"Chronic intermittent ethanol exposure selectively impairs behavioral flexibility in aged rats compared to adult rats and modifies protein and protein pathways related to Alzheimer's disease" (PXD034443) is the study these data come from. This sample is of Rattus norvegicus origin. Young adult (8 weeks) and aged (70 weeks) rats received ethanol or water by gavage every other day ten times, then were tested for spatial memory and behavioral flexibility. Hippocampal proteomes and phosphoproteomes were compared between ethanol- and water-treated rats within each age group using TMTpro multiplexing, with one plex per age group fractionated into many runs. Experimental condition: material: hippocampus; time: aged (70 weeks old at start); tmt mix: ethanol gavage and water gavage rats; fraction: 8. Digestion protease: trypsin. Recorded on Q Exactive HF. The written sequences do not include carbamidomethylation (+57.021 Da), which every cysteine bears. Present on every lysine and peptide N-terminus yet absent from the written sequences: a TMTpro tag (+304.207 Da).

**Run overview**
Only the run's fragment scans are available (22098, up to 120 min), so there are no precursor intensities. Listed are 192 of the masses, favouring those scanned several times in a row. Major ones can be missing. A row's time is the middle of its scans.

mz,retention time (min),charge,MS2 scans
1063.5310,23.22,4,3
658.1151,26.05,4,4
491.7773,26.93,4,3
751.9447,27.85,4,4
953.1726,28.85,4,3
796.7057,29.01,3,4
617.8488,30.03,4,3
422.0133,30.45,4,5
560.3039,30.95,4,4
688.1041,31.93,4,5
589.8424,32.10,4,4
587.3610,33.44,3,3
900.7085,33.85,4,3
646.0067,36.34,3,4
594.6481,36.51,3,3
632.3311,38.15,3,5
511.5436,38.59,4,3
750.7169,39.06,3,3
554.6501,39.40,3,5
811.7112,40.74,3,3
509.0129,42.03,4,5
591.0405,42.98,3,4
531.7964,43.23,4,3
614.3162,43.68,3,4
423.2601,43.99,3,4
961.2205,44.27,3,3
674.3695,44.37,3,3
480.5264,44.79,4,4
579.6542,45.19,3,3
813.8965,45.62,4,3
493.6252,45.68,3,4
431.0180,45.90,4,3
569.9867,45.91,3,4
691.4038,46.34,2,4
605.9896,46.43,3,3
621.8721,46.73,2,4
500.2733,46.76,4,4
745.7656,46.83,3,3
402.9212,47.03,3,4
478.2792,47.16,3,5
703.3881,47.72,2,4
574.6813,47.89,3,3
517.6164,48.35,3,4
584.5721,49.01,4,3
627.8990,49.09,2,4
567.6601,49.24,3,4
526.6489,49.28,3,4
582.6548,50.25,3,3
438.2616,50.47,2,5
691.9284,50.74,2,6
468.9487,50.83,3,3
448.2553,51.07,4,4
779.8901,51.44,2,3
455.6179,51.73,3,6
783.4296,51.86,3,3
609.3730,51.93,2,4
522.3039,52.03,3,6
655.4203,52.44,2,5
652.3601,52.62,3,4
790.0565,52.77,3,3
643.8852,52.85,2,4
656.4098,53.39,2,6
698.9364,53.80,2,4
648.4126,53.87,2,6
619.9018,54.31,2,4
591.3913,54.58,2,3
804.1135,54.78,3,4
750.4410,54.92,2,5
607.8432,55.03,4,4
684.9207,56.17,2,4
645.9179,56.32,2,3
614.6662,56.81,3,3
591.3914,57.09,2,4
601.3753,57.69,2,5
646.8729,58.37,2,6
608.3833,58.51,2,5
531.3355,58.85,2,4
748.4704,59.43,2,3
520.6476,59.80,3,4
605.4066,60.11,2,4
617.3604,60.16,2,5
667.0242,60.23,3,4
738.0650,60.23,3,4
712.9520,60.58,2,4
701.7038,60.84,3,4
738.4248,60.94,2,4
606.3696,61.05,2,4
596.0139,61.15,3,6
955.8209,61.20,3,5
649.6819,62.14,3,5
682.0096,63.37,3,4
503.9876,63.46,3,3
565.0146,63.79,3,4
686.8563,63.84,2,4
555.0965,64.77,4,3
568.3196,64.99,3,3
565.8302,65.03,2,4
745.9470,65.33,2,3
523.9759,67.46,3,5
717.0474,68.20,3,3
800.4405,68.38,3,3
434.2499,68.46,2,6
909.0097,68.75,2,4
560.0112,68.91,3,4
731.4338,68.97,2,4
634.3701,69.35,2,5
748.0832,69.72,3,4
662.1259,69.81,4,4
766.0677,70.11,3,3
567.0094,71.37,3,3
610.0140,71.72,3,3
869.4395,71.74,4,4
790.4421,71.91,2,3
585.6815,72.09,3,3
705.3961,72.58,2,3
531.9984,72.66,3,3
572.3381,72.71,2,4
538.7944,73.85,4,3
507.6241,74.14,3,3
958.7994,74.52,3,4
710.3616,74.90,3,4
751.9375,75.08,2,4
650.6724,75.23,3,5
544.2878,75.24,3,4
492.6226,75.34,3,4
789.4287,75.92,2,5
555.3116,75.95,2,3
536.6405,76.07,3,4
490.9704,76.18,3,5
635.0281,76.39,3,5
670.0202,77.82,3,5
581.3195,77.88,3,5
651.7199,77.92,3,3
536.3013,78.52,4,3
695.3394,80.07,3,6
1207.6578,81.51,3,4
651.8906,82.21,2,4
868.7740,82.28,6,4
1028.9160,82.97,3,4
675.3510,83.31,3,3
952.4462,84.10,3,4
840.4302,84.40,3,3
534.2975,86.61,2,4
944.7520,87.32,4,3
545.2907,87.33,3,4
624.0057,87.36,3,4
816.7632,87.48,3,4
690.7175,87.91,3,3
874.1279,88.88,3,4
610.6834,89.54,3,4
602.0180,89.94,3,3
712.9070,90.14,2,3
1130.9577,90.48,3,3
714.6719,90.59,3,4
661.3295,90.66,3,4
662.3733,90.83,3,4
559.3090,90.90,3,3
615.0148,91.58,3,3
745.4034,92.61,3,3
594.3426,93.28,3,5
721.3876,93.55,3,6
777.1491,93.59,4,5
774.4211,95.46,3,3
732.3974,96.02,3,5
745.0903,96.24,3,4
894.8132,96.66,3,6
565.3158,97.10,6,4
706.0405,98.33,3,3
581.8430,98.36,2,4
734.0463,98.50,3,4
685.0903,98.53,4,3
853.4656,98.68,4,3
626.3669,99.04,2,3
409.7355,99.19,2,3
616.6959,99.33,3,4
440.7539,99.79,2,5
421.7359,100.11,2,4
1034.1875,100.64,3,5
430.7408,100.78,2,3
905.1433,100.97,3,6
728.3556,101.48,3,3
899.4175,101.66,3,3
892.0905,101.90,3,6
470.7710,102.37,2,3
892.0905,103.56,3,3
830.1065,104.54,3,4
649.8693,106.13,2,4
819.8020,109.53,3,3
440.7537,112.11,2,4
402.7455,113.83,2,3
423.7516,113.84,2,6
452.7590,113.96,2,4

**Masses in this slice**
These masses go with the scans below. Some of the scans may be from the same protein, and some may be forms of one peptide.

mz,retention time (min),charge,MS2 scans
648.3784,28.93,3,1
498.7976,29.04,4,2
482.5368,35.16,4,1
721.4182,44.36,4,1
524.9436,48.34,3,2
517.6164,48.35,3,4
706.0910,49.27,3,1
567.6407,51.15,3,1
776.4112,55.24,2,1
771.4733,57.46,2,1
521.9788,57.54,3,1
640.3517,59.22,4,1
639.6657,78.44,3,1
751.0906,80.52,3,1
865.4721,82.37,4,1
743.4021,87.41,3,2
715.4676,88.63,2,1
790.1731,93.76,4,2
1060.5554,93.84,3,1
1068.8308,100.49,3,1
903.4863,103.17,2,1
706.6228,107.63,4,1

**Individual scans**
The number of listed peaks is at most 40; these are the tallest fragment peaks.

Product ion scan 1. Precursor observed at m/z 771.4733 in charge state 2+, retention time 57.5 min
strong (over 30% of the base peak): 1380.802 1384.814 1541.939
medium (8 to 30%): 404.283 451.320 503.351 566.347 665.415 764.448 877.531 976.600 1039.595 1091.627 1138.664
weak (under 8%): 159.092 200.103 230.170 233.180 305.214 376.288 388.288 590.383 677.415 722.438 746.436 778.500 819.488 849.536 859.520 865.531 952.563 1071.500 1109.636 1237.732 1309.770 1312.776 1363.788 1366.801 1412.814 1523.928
Proposed sequence: VVSSSIVDK
Confidence: firm
Source protein: 26S proteasome regulatory subunit 10B (Psmc6, A6KDZ6)
What each peak is:
ion	m/z
y1	451.32
y2	566.35
y3	665.42
y4	778.50
y5	865.53
y6	952.56
y7	1039.60
y8	1138.66
b1	404.28
b2	503.35
b3	590.38
b4	677.42
b5	764.45
b6	877.53
b7	976.60
b8	1091.63
b5-H2O	746.44
b6-H2O	859.52
a1	376.29
a6	849.54
precursor	1541.94
intact tag	305.21

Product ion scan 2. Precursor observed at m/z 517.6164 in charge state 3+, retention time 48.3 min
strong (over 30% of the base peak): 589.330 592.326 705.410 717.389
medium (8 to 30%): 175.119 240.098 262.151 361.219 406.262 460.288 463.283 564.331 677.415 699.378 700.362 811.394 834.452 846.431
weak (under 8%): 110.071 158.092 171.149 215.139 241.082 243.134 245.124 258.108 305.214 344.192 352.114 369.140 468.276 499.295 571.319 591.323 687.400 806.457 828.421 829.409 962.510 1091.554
Proposed sequence: TGELEQEVVSR
Confidence: firm
Source protein: Drebrin-like protein (Dbnl, Q9JHL4)
What each peak is:
ion	m/z
y1	175.12
y2	262.15
y3	361.22
y4	460.29
y5	589.33
y6	717.39
y7	846.43
b1	406.26
b2	463.28
b3	592.33
b4	705.41
b5	834.45
b6	962.51
b7	1091.55
y1-NH3	158.09
y2-NH3	245.12
y3-NH3	344.19
y5-H2O	571.32
y6-H2O	699.38
y6-NH3	700.36
y7-H2O	828.42
y7-NH3	829.41
b4-H2O	687.40
a3	564.33
a4	677.42
a5	806.46
internal EL-CO	215.14
internal EQ-H2O	240.10
internal EL	243.13
internal EQ	258.11
intact tag	305.21

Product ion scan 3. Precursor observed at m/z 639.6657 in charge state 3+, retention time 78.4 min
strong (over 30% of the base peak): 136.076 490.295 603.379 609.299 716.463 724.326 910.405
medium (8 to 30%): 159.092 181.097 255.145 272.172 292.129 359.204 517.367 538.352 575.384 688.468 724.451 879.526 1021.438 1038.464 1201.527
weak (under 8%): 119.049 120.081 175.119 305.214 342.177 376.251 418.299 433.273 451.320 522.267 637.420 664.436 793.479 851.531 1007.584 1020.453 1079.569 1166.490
Proposed sequence: AGGLIYQWDSYSPR
Confidence: firm
Source protein: Trafficking protein particle complex subunit (Trappc4, A0A0G2JSL2)
What each peak is:
ion	m/z
y1	175.12
y2	272.17
y3	359.20
y4	522.27
y5	609.30
y6	724.33
y7	910.41
y8	1038.46
y9	1201.53
b1	376.25
b2	433.27
b3	490.30
b4	603.38
b5	716.46
b6	879.53
b7	1007.58
y2-NH3	255.15
y3-NH3	342.18
y8-H2O	1020.45
y8-NH3	1021.44
a4	575.38
a5	688.47
a6	851.53
internal YQ	292.13
imm Y	136.08
imm W	159.09
intact tag	305.21

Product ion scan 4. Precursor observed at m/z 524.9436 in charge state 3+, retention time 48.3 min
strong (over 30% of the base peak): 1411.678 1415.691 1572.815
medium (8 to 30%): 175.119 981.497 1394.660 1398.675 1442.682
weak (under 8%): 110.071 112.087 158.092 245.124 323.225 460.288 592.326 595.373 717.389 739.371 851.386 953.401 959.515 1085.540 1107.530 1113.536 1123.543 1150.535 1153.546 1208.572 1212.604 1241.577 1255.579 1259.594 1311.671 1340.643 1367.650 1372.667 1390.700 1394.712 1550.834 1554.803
Proposed sequence: TGELEQEVVSR + a sodium ion in place of a proton (+21.982 Da) (site open)
Confidence: tentative
Source protein: Drebrin-like protein (Dbnl, Q9JHL4), if the peptide is right
What each peak is:
ion	m/z
y1	175.12
y4	460.29
y6	717.39
y8	981.50
b3	592.33
b7	1113.54
b8	1212.60
b9	1311.67
y1-NH3	158.09
y2-NH3	245.12
y7-NH3	851.39
y10-NH3	1150.54
a7	1085.54
precursor	1572.82
imm R-NH3	112.09

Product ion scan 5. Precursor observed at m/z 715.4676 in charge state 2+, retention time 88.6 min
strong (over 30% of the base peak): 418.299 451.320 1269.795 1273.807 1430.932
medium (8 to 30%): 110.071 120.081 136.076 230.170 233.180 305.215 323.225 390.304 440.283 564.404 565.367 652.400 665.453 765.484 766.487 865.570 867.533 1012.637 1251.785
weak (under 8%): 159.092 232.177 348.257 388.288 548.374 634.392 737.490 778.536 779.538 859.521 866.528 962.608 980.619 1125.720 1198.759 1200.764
Proposed sequence: LFSLTLK
Confidence: firm
Source protein: Phosphofurin acidic cluster sorting protein 1 (Pacs1, O88588)
What each peak is:
ion	m/z
y1	451.32
y2	564.40
y3	665.45
y4	778.54
y5	865.57
y6	1012.64
b1	418.30
b2	565.37
b3	652.40
b4	765.48
b5	866.53
b3-H2O	634.39
a1	390.30
a4	737.49
imm F	120.08
intact tag	305.22

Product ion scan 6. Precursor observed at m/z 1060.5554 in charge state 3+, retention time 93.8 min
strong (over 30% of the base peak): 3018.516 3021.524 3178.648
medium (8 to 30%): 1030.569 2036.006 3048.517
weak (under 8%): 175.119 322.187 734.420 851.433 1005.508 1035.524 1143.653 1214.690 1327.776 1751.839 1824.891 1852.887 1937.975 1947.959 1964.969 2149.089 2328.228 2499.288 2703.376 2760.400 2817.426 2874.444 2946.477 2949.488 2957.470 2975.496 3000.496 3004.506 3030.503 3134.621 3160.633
Proposed sequence: no peptide assigned

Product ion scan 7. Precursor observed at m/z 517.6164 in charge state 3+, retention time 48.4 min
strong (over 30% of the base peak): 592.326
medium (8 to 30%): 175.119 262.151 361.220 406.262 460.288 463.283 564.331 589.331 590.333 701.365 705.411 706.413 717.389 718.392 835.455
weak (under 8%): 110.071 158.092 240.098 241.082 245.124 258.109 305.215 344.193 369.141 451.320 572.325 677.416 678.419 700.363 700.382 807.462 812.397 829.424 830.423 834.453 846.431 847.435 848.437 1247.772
The same precursor as scan 2 and at about the same time. Shared peaks include that scan's b5, y1, y2, y3, y4, y5, y6 and y7.
Proposed sequence: TGELEQEVVSR
Confidence: firm
Source protein: Drebrin-like protein (Dbnl, Q9JHL4)
What each peak is:
ion	m/z
y1	175.12
y2	262.15
y3	361.22
y4	460.29
y5	589.33
y6	717.39
y7	846.43
b1	406.26
b2	463.28
b3	592.33
b4	705.41
b5	834.45
y1-NH3	158.09
y2-NH3	245.12
y3-NH3	344.19
y6-NH3	700.36
a3	564.33
a4	677.42
internal EQ-H2O	240.10
internal EQ	258.11
intact tag	305.22

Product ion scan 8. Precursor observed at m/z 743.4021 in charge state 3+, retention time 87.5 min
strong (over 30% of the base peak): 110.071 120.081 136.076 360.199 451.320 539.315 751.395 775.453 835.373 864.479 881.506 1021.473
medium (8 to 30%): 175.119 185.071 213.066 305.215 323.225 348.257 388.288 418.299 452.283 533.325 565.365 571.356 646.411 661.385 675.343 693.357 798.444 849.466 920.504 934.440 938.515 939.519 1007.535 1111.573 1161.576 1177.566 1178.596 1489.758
Proposed sequence: EVLEYLGNSANYPVSIR
Confidence: good
Source protein: Trafficking protein particle complex subunit (Trappc4, A0A0G2JSL2)
What each peak is:
ion	m/z
y1	175.12
y5	571.36
b2	533.33
b3	646.41
b4	775.45
b5	938.52
b5-H2O	920.50
imm Y	136.08
intact tag	305.22

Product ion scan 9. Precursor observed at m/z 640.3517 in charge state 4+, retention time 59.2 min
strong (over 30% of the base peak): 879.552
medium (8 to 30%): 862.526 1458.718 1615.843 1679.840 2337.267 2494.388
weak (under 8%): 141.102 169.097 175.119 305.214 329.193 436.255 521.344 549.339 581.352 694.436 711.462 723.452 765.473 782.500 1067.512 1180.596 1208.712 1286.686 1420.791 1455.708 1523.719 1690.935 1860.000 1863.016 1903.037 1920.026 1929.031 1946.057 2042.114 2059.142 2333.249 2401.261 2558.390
Proposed sequence: MIM[+15.9949]ATNRPDTLDPALLRPGR
Confidence: firm
Source protein: 26S proteasome regulatory subunit 10B (Psmc6, A6KDZ6)
What each peak is:
ion	m/z
y1	175.12
y3	329.19
y6	711.46
y7	782.50
y8	879.55
y11	1208.71
y13	1420.79
y15	1690.94
y17	1863.02
b1	436.26
b2	549.34
b12	1679.84
y5-NH3	581.35
y6-NH3	694.44
y7-NH3	765.47
y8-NH3	862.53
y18-CH4SO	1946.06
y19-CH4SO	2059.14
b9-CH4SO	1286.69
b12-CH4SO	1615.84
a2	521.34
precursor	2558.39
internal PA-CO	141.10
internal PA	169.10
intact tag	305.21

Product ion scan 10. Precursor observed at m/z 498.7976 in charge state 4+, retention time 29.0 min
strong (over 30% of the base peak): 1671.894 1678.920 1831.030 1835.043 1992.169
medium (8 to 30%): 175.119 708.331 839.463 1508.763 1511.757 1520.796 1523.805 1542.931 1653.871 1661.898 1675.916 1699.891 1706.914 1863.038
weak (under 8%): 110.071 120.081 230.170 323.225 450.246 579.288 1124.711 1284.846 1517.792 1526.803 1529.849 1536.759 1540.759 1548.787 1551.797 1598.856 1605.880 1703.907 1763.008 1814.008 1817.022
Proposed sequence: KKDEEFQR
Confidence: good
Source protein: Putative divalent cation/proton antiporter TMEM165 (Tmem165, Q4V899)
What each peak is:
ion	m/z
y1	175.12
y3	450.25
y4	579.29
y5	708.33
b3	1284.85
b5	1542.93
precursor	1992.17
imm F	120.08

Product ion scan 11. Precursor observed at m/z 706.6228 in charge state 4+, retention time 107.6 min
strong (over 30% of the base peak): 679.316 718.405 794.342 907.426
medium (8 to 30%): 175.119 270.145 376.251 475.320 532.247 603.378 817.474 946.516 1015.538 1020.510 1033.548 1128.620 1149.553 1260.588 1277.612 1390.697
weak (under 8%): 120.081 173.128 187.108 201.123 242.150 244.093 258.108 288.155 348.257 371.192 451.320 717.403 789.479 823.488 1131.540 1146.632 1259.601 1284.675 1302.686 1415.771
Proposed sequence: AVQDVESLSSLIQEILDFNQDR
Confidence: firm
Source protein: E3 ubiquitin-protein ligase RNF14 (Rnf14, A6J3G1)
What each peak is:
ion	m/z
y1	175.12
y4	532.25
y5	679.32
y6	794.34
y7	907.43
y8	1020.51
y9	1149.55
y10	1277.61
y11	1390.70
b1	376.25
b2	475.32
b3	603.38
b4	718.41
b5	817.47
b6	946.52
b7	1033.55
b8	1146.63
y9-H2O	1131.54
y10-H2O	1259.60
y10-NH3	1260.59
b7-H2O	1015.54
b8-H2O	1128.62
b10-H2O	1302.69
b11-H2O	1415.77
a1	348.26
a5	789.48
internal SL-CO	173.13
internal SL	201.12
internal IQ	242.15
internal QD	244.09
internal QE	258.11
internal SLS-H2O	270.15
internal SLS	288.16
internal IQE	371.19
imm F	120.08

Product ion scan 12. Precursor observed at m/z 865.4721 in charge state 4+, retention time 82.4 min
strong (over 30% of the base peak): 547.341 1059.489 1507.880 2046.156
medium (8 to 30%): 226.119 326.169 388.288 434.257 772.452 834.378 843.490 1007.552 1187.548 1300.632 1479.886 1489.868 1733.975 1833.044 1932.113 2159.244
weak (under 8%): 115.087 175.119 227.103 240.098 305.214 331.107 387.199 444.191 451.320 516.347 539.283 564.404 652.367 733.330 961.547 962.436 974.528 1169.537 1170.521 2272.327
Proposed sequence: EIPQAMTKPEVVNILQPQTTMNPDR
Confidence: firm
Source protein: NOVA alternative splicing regulator 2 (Nova2, F1M4H5)
What each peak is:
ion	m/z
y1	175.12
y3	387.20
y6	733.33
y7	834.38
y8	962.44
y9	1059.49
y10	1187.55
y11	1300.63
b1	434.26
b2	547.34
b4	772.45
b5	843.49
b6	974.53
b8	1507.88
b10	1733.98
b11	1833.04
b12	1932.11
b13	2046.16
b14	2159.24
b15	2272.33
y10-H2O	1169.54
y10-NH3	1170.52
b8-H2O	1489.87
a8	1479.89
internal PQ	226.12
internal PE	227.10
internal PEV	326.17
internal TMNP	444.19
internal PEVVN	539.28
internal PEVVNI	652.37
internal PQAMTK	961.55
intact tag	305.21

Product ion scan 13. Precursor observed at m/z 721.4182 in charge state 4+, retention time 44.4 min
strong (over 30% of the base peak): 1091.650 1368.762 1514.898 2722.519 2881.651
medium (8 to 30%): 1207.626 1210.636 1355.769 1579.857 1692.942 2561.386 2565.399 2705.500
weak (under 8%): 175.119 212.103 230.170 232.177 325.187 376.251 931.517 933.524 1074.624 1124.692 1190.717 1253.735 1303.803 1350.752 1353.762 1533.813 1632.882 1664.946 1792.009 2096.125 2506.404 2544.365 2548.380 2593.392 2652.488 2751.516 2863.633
Proposed sequence: AASGTKEDPNLVPSVSNKR
Confidence: good
Source protein: Cytochrome c oxidase subunit 5B, mitochondrial (Cox5b, P12075)
What each peak is:
ion	m/z
y1	175.12
y7	1091.65
y8	1190.72
y9	1303.80
y11	1514.90
b1	376.25
b6	1124.69
b7	1253.74
b8	1368.76
b10	1579.86
b11	1692.94
b12	1792.01
y7-NH3	1074.62
b8-H2O	1350.75
a11	1664.95
internal PNL	325.19

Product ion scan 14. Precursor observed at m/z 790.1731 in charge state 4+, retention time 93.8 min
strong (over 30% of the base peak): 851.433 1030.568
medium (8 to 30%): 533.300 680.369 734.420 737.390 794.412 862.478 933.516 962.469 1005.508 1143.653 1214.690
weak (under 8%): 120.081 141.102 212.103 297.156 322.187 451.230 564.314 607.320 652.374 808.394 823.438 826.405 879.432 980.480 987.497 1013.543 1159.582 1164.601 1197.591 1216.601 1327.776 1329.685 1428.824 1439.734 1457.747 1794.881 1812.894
Proposed sequence: GGGGFGGGPGPGGLQSGQTIALPAQGLIEFR
Confidence: firm
Source protein: Transcriptional regulator protein Pur-beta (Purb, Q68A21)
What each peak is:
ion	m/z
y2	322.19
y3	451.23
y4	564.31
y6	734.42
y7	862.48
y8	933.52
y9	1030.57
y10	1143.65
y11	1214.69
y12	1327.78
y13	1428.82
b4	533.30
b5	680.37
b6	737.39
b7	794.41
b8	851.43
b10	1005.51
b12	1159.58
b13	1216.60
b14	1329.69
b15	1457.75
y9-NH3	1013.54
b10-H2O	987.50
b15-H2O	1439.73
b19-H2O	1812.89
a5	652.37
a8	823.44
internal GGP	212.10
internal PAQ	297.16
imm F	120.08

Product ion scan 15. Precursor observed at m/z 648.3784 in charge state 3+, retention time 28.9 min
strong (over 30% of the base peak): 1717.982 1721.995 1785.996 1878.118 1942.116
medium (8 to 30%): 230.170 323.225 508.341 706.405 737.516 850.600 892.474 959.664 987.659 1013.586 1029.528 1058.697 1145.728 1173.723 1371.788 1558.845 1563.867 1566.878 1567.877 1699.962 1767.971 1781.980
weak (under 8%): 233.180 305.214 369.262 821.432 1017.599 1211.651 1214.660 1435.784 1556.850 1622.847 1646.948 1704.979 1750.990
Proposed sequence: KIHADM[+15.9949]DGK
Confidence: firm
Source protein: Pleckstrin and Sec7 domain containing 3 (Psd3, D4A404)
What each peak is:
ion	m/z
y2	508.34
b1	737.52
b1^2	369.26
b2	850.60
b3	987.66
b4	1058.70
b5	1173.72
b7	1435.78
y4-CH4SO	706.41
y5-CH4SO	821.43
y6-CH4SO	892.47
y7-CH4SO	1029.53
b7-CH4SO	1371.79
a3	959.66
a5	1145.73
intact tag	305.21

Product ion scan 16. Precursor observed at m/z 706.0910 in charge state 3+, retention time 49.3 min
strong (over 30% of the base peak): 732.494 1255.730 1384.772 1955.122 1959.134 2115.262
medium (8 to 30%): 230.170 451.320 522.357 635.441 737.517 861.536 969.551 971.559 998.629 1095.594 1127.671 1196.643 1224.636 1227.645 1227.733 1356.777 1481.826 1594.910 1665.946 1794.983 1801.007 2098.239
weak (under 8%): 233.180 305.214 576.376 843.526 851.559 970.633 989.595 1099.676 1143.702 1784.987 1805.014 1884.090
Proposed sequence: KNFEQEPLAK
Confidence: firm
Source protein: Netrin receptor UNC5A (Unc5a, O08721)
What each peak is:
ion	m/z
y1	451.32
y2	522.36
y3	635.44
y4	732.49
y5	861.54
y6	989.60
b1	737.52
b2	851.56
b3	998.63
b4	1127.67
b5	1255.73
b6	1384.77
b7	1481.83
b8	1594.91
b9	1665.95
y5-H2O	843.53
a3	970.63
a4	1099.68
a5	1227.73
a6	1356.78
intact tag	305.21

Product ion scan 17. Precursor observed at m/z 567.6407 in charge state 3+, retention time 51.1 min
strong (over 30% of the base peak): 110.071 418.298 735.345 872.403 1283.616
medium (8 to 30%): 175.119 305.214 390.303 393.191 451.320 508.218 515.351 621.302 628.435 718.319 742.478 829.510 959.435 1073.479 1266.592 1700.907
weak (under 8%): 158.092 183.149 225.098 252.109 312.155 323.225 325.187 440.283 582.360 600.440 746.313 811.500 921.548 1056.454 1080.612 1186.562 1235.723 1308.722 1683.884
Proposed sequence: IPLNSHNLDMSR
Confidence: firm
Source protein: Ermin (Ermn, Q5RJL0)
What each peak is:
ion	m/z
y1	175.12
y3	393.19
y4	508.22
y5	621.30
y6	735.35
y7	872.40
y8	959.44
y9	1073.48
y10	1186.56
y11	1283.62
b1	418.30
b2	515.35
b3	628.44
b4	742.48
b5	829.51
b7	1080.61
b9	1308.72
y1-NH3	158.09
y6-NH3	718.32
y9-NH3	1056.45
y11-NH3	1266.59
b5-H2O	811.50
a1	390.30
a3	600.44
precursor	1700.91
internal SH	225.10
internal HN	252.11
internal PLN	325.19
imm H	110.07
intact tag	305.21

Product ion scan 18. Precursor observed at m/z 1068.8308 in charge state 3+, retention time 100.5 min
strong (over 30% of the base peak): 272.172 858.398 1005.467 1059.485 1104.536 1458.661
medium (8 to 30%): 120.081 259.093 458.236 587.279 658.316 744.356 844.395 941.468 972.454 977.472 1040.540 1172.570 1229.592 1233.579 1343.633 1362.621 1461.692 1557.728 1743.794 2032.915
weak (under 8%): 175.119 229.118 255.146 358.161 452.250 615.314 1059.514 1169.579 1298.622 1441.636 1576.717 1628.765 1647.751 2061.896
Proposed sequence: M[+15.9949]YENFVEEVDAVDNGISQWAEGEPR
Confidence: firm
Source protein: MYG1 exonuclease (Myg1, Q641W2)
What each peak is:
ion	m/z
y1	175.12
y2	272.17
y4	458.24
y5	587.28
y6	658.32
y7	844.40
y8	972.45
y9	1059.49
y10	1172.57
y11	1229.59
y12	1343.63
y13	1458.66
y14	1557.73
y15	1628.77
y16	1743.79
b1	452.25
b2	615.31
b3	744.36
b4	858.40
b5	1005.47
b6	1104.54
b7	1233.58
b8	1362.62
b9	1461.69
b10	1576.72
b11	1647.75
b15	2032.92
y2-NH3	255.15
y13-NH3	1441.64
b5-CH4SO	941.47
b6-CH4SO	1040.54
b7-CH4SO	1169.58
b8-CH4SO	1298.62
a5	977.47
internal VE	229.12
internal EE	259.09
internal VEE	358.16
imm F	120.08

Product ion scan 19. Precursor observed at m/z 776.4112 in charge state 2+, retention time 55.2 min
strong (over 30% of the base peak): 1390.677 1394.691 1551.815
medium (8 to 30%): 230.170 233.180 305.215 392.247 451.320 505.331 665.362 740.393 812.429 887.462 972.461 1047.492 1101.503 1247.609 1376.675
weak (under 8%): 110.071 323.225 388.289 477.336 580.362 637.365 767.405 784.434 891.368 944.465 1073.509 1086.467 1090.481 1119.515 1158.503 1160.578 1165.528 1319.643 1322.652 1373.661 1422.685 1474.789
Proposed sequence: SICFCEK
Confidence: firm
Source protein: E3 ubiquitin-protein ligase RNF14 (Rnf14, A6J3G1)
What each peak is:
ion	m/z
y1	451.32
y2	580.36
y3	740.39
y4	887.46
y5	1047.49
y6	1160.58
b1	392.25
b2	505.33
b3	665.36
b4	812.43
b5	972.46
b6	1101.50
a2	477.34
a3	637.37
a4	784.43
a5	944.47
a6	1073.51
precursor-H2O^2	767.41
precursor	1551.82
intact tag	305.22

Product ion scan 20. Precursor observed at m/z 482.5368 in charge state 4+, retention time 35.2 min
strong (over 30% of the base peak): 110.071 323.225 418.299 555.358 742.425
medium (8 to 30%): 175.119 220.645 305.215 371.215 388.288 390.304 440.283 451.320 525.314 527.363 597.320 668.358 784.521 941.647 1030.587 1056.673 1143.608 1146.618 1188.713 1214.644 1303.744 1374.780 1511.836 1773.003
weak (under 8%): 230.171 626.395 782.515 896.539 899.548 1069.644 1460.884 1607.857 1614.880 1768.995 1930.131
Proposed sequence: IHADMDGKK
Confidence: firm
Source protein: Pleckstrin and Sec7 domain containing 3 (Psd3, D4A404)
What each peak is:
ion	m/z
y1	451.32
b1	418.30
b2	555.36
b3	626.40
b4^2	371.22
a1	390.30
a2	527.36
imm H	110.07
intact tag	305.22

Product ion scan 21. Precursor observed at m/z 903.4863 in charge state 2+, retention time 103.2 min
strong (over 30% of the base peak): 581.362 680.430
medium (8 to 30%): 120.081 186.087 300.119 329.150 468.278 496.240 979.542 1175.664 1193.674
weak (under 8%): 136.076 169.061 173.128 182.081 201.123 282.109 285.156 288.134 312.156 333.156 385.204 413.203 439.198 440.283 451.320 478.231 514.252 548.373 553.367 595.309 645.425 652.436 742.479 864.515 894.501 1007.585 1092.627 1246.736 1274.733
Proposed sequence: YLVPSDLTVGQFY
Confidence: firm
Source protein: Gamma-aminobutyric acid receptor-associated protein-like 1 (Gabarapl1, Q0VGK0) (or a close relative)
What each peak is:
ion	m/z
y1	182.08
y2	329.15
b1	468.28
b2	581.36
b3	680.43
b5	864.52
b6	979.54
b7	1092.63
b8	1193.67
y3-H2O	439.20
b8-H2O	1175.66
b9-H2O	1274.73
a1	440.28
a2	553.37
a3	652.44
internal TV-CO	173.13
internal GQ	186.09
internal TV	201.12
internal PSD-H2O	282.11
internal VGQ	285.16
internal PSD	300.12
internal GQF	333.16
internal PSDL	413.20
internal PSDLT	514.25
imm F	120.08
imm Y	136.08

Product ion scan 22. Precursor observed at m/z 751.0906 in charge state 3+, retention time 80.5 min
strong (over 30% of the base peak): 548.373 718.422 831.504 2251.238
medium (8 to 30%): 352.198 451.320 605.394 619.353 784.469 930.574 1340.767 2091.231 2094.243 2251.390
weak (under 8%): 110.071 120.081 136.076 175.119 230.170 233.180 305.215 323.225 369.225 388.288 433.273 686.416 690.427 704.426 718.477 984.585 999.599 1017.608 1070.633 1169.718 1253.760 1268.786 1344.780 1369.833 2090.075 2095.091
Proposed sequence: QWVLVSAQDSDLGPK
Confidence: firm
Source protein: F-box and WD-40 domain protein 17 (Fbxw17, D3Z9G1)
What each peak is:
ion	m/z
y1	451.32
y2	548.37
y3	605.39
y4	718.48
b1	433.27
b2	619.35
b3	718.42
b4	831.50
b5	930.57
b6	1017.61
b6-H2O	999.60
b7-H2O	1070.63
a3	690.43
intact tag	305.22

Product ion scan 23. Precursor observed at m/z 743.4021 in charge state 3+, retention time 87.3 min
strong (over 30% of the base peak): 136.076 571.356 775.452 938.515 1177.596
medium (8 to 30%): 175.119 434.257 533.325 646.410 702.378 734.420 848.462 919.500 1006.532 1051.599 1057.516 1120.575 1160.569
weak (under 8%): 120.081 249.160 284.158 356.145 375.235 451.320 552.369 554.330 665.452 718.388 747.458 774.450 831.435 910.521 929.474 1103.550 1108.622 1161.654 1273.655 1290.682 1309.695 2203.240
The same precursor as scan 8 and at about the same time. Shared peaks include that scan's b2, b3, b4, b5, y1 and y5.
Proposed sequence: EVLEYLGNSANYPVSIR
Confidence: firm
Source protein: Trafficking protein particle complex subunit (Trappc4, A0A0G2JSL2)
What each peak is:
ion	m/z
y1	175.12
y3	375.24
y5	571.36
y6	734.42
y7	848.46
y8	919.50
y9	1006.53
y10	1120.58
y11	1177.60
y12	1290.68
b1	434.26
b2	533.33
b3	646.41
b4	775.45
b5	938.52
b6	1051.60
b7	1108.62
b9	1309.70
y5-NH3	554.33
y7-NH3	831.44
y10-NH3	1103.55
y11-NH3	1160.57
y12-NH3	1273.66
a4	747.46
a5	910.52
internal PVS	284.16
imm Y	136.08

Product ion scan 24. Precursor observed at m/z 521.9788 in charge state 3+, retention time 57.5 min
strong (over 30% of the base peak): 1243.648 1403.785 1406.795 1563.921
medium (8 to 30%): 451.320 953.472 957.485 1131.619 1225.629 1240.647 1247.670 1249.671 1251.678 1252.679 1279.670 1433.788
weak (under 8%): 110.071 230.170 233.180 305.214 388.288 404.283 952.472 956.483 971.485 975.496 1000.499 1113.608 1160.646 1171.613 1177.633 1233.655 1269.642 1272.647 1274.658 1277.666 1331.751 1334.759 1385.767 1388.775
Proposed sequence: no reliable match

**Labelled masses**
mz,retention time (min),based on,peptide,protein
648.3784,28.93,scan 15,KIHADM[+15.9949]DGK,Psd3
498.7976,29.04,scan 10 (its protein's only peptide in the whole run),KKDEEFQR,Tmem165 (rests on one peptide)
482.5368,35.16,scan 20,IHADMDGKK,Psd3
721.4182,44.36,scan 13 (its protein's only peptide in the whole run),AASGTKEDPNLVPSVSNKR,Cox5b (rests on one peptide)
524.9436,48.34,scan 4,TGELEQEVVSR with a sodium ion in place of a proton (+21.982 Da) (unlocalised) (only a guess),"Dbnl, if the peptide is right"
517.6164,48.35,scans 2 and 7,TGELEQEVVSR,Dbnl
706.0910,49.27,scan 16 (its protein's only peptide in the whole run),KNFEQEPLAK,Unc5a (rests on one peptide)
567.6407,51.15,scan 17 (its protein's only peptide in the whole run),IPLNSHNLDMSR,Ermn (rests on one peptide)
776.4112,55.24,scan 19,SICFCEK,Rnf14
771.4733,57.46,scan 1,VVSSSIVDK,Psmc6
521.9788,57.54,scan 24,no label,-
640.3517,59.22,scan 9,MIM[+15.9949]ATNRPDTLDPALLRPGR,Psmc6
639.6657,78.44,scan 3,AGGLIYQWDSYSPR,Trappc4
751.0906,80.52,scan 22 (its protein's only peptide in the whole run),QWVLVSAQDSDLGPK,Fbxw17 (rests on one peptide)
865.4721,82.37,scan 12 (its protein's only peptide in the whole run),EIPQAMTKPEVVNILQPQTTMNPDR,Nova2 (rests on one peptide)
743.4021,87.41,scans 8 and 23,EVLEYLGNSANYPVSIR,Trappc4
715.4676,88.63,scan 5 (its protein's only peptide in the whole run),LFSLTLK,Pacs1 (rests on one peptide)
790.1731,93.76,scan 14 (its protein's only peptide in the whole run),GGGGFGGGPGPGGLQSGQTIALPAQGLIEFR,Purb (rests on one peptide)
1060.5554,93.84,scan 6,no label,-
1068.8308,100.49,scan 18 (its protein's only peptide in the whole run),M[+15.9949]YENFVEEVDAVDNGISQWAEGEPR,Myg1 (rests on one peptide)
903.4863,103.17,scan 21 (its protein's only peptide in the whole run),YLVPSDLTVGQFY,Gabarapl1 (or a close relative) (rests on one peptide)
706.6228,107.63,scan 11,AVQDVESLSSLIQEILDFNQDR,Rnf14

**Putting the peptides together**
- Scans 1 and 9: 2 peptides of 26S proteasome regulatory subunit 10B (Psmc6, A6KDZ6). These scans cover residues 212-220 and 289-308 of its 403 residues.
- Scans 3, 8 and 23: 2 peptides of Trafficking protein particle complex subunit (Trappc4, A0A0G2JSL2). These scans cover residues 12-25 and 96-112 of its 234 residues.
- Scans 11 and 19: 2 peptides of E3 ubiquitin-protein ligase RNF14 (Rnf14, A6J3G1). These scans cover residues 192-213 and 226-232 of its 479 residues.
- Scans 15 and 20: 2 peptides of Pleckstrin and Sec7 domain containing 3 (Psd3, D4A404). These scans cover residues 123-132 of its 376 residues.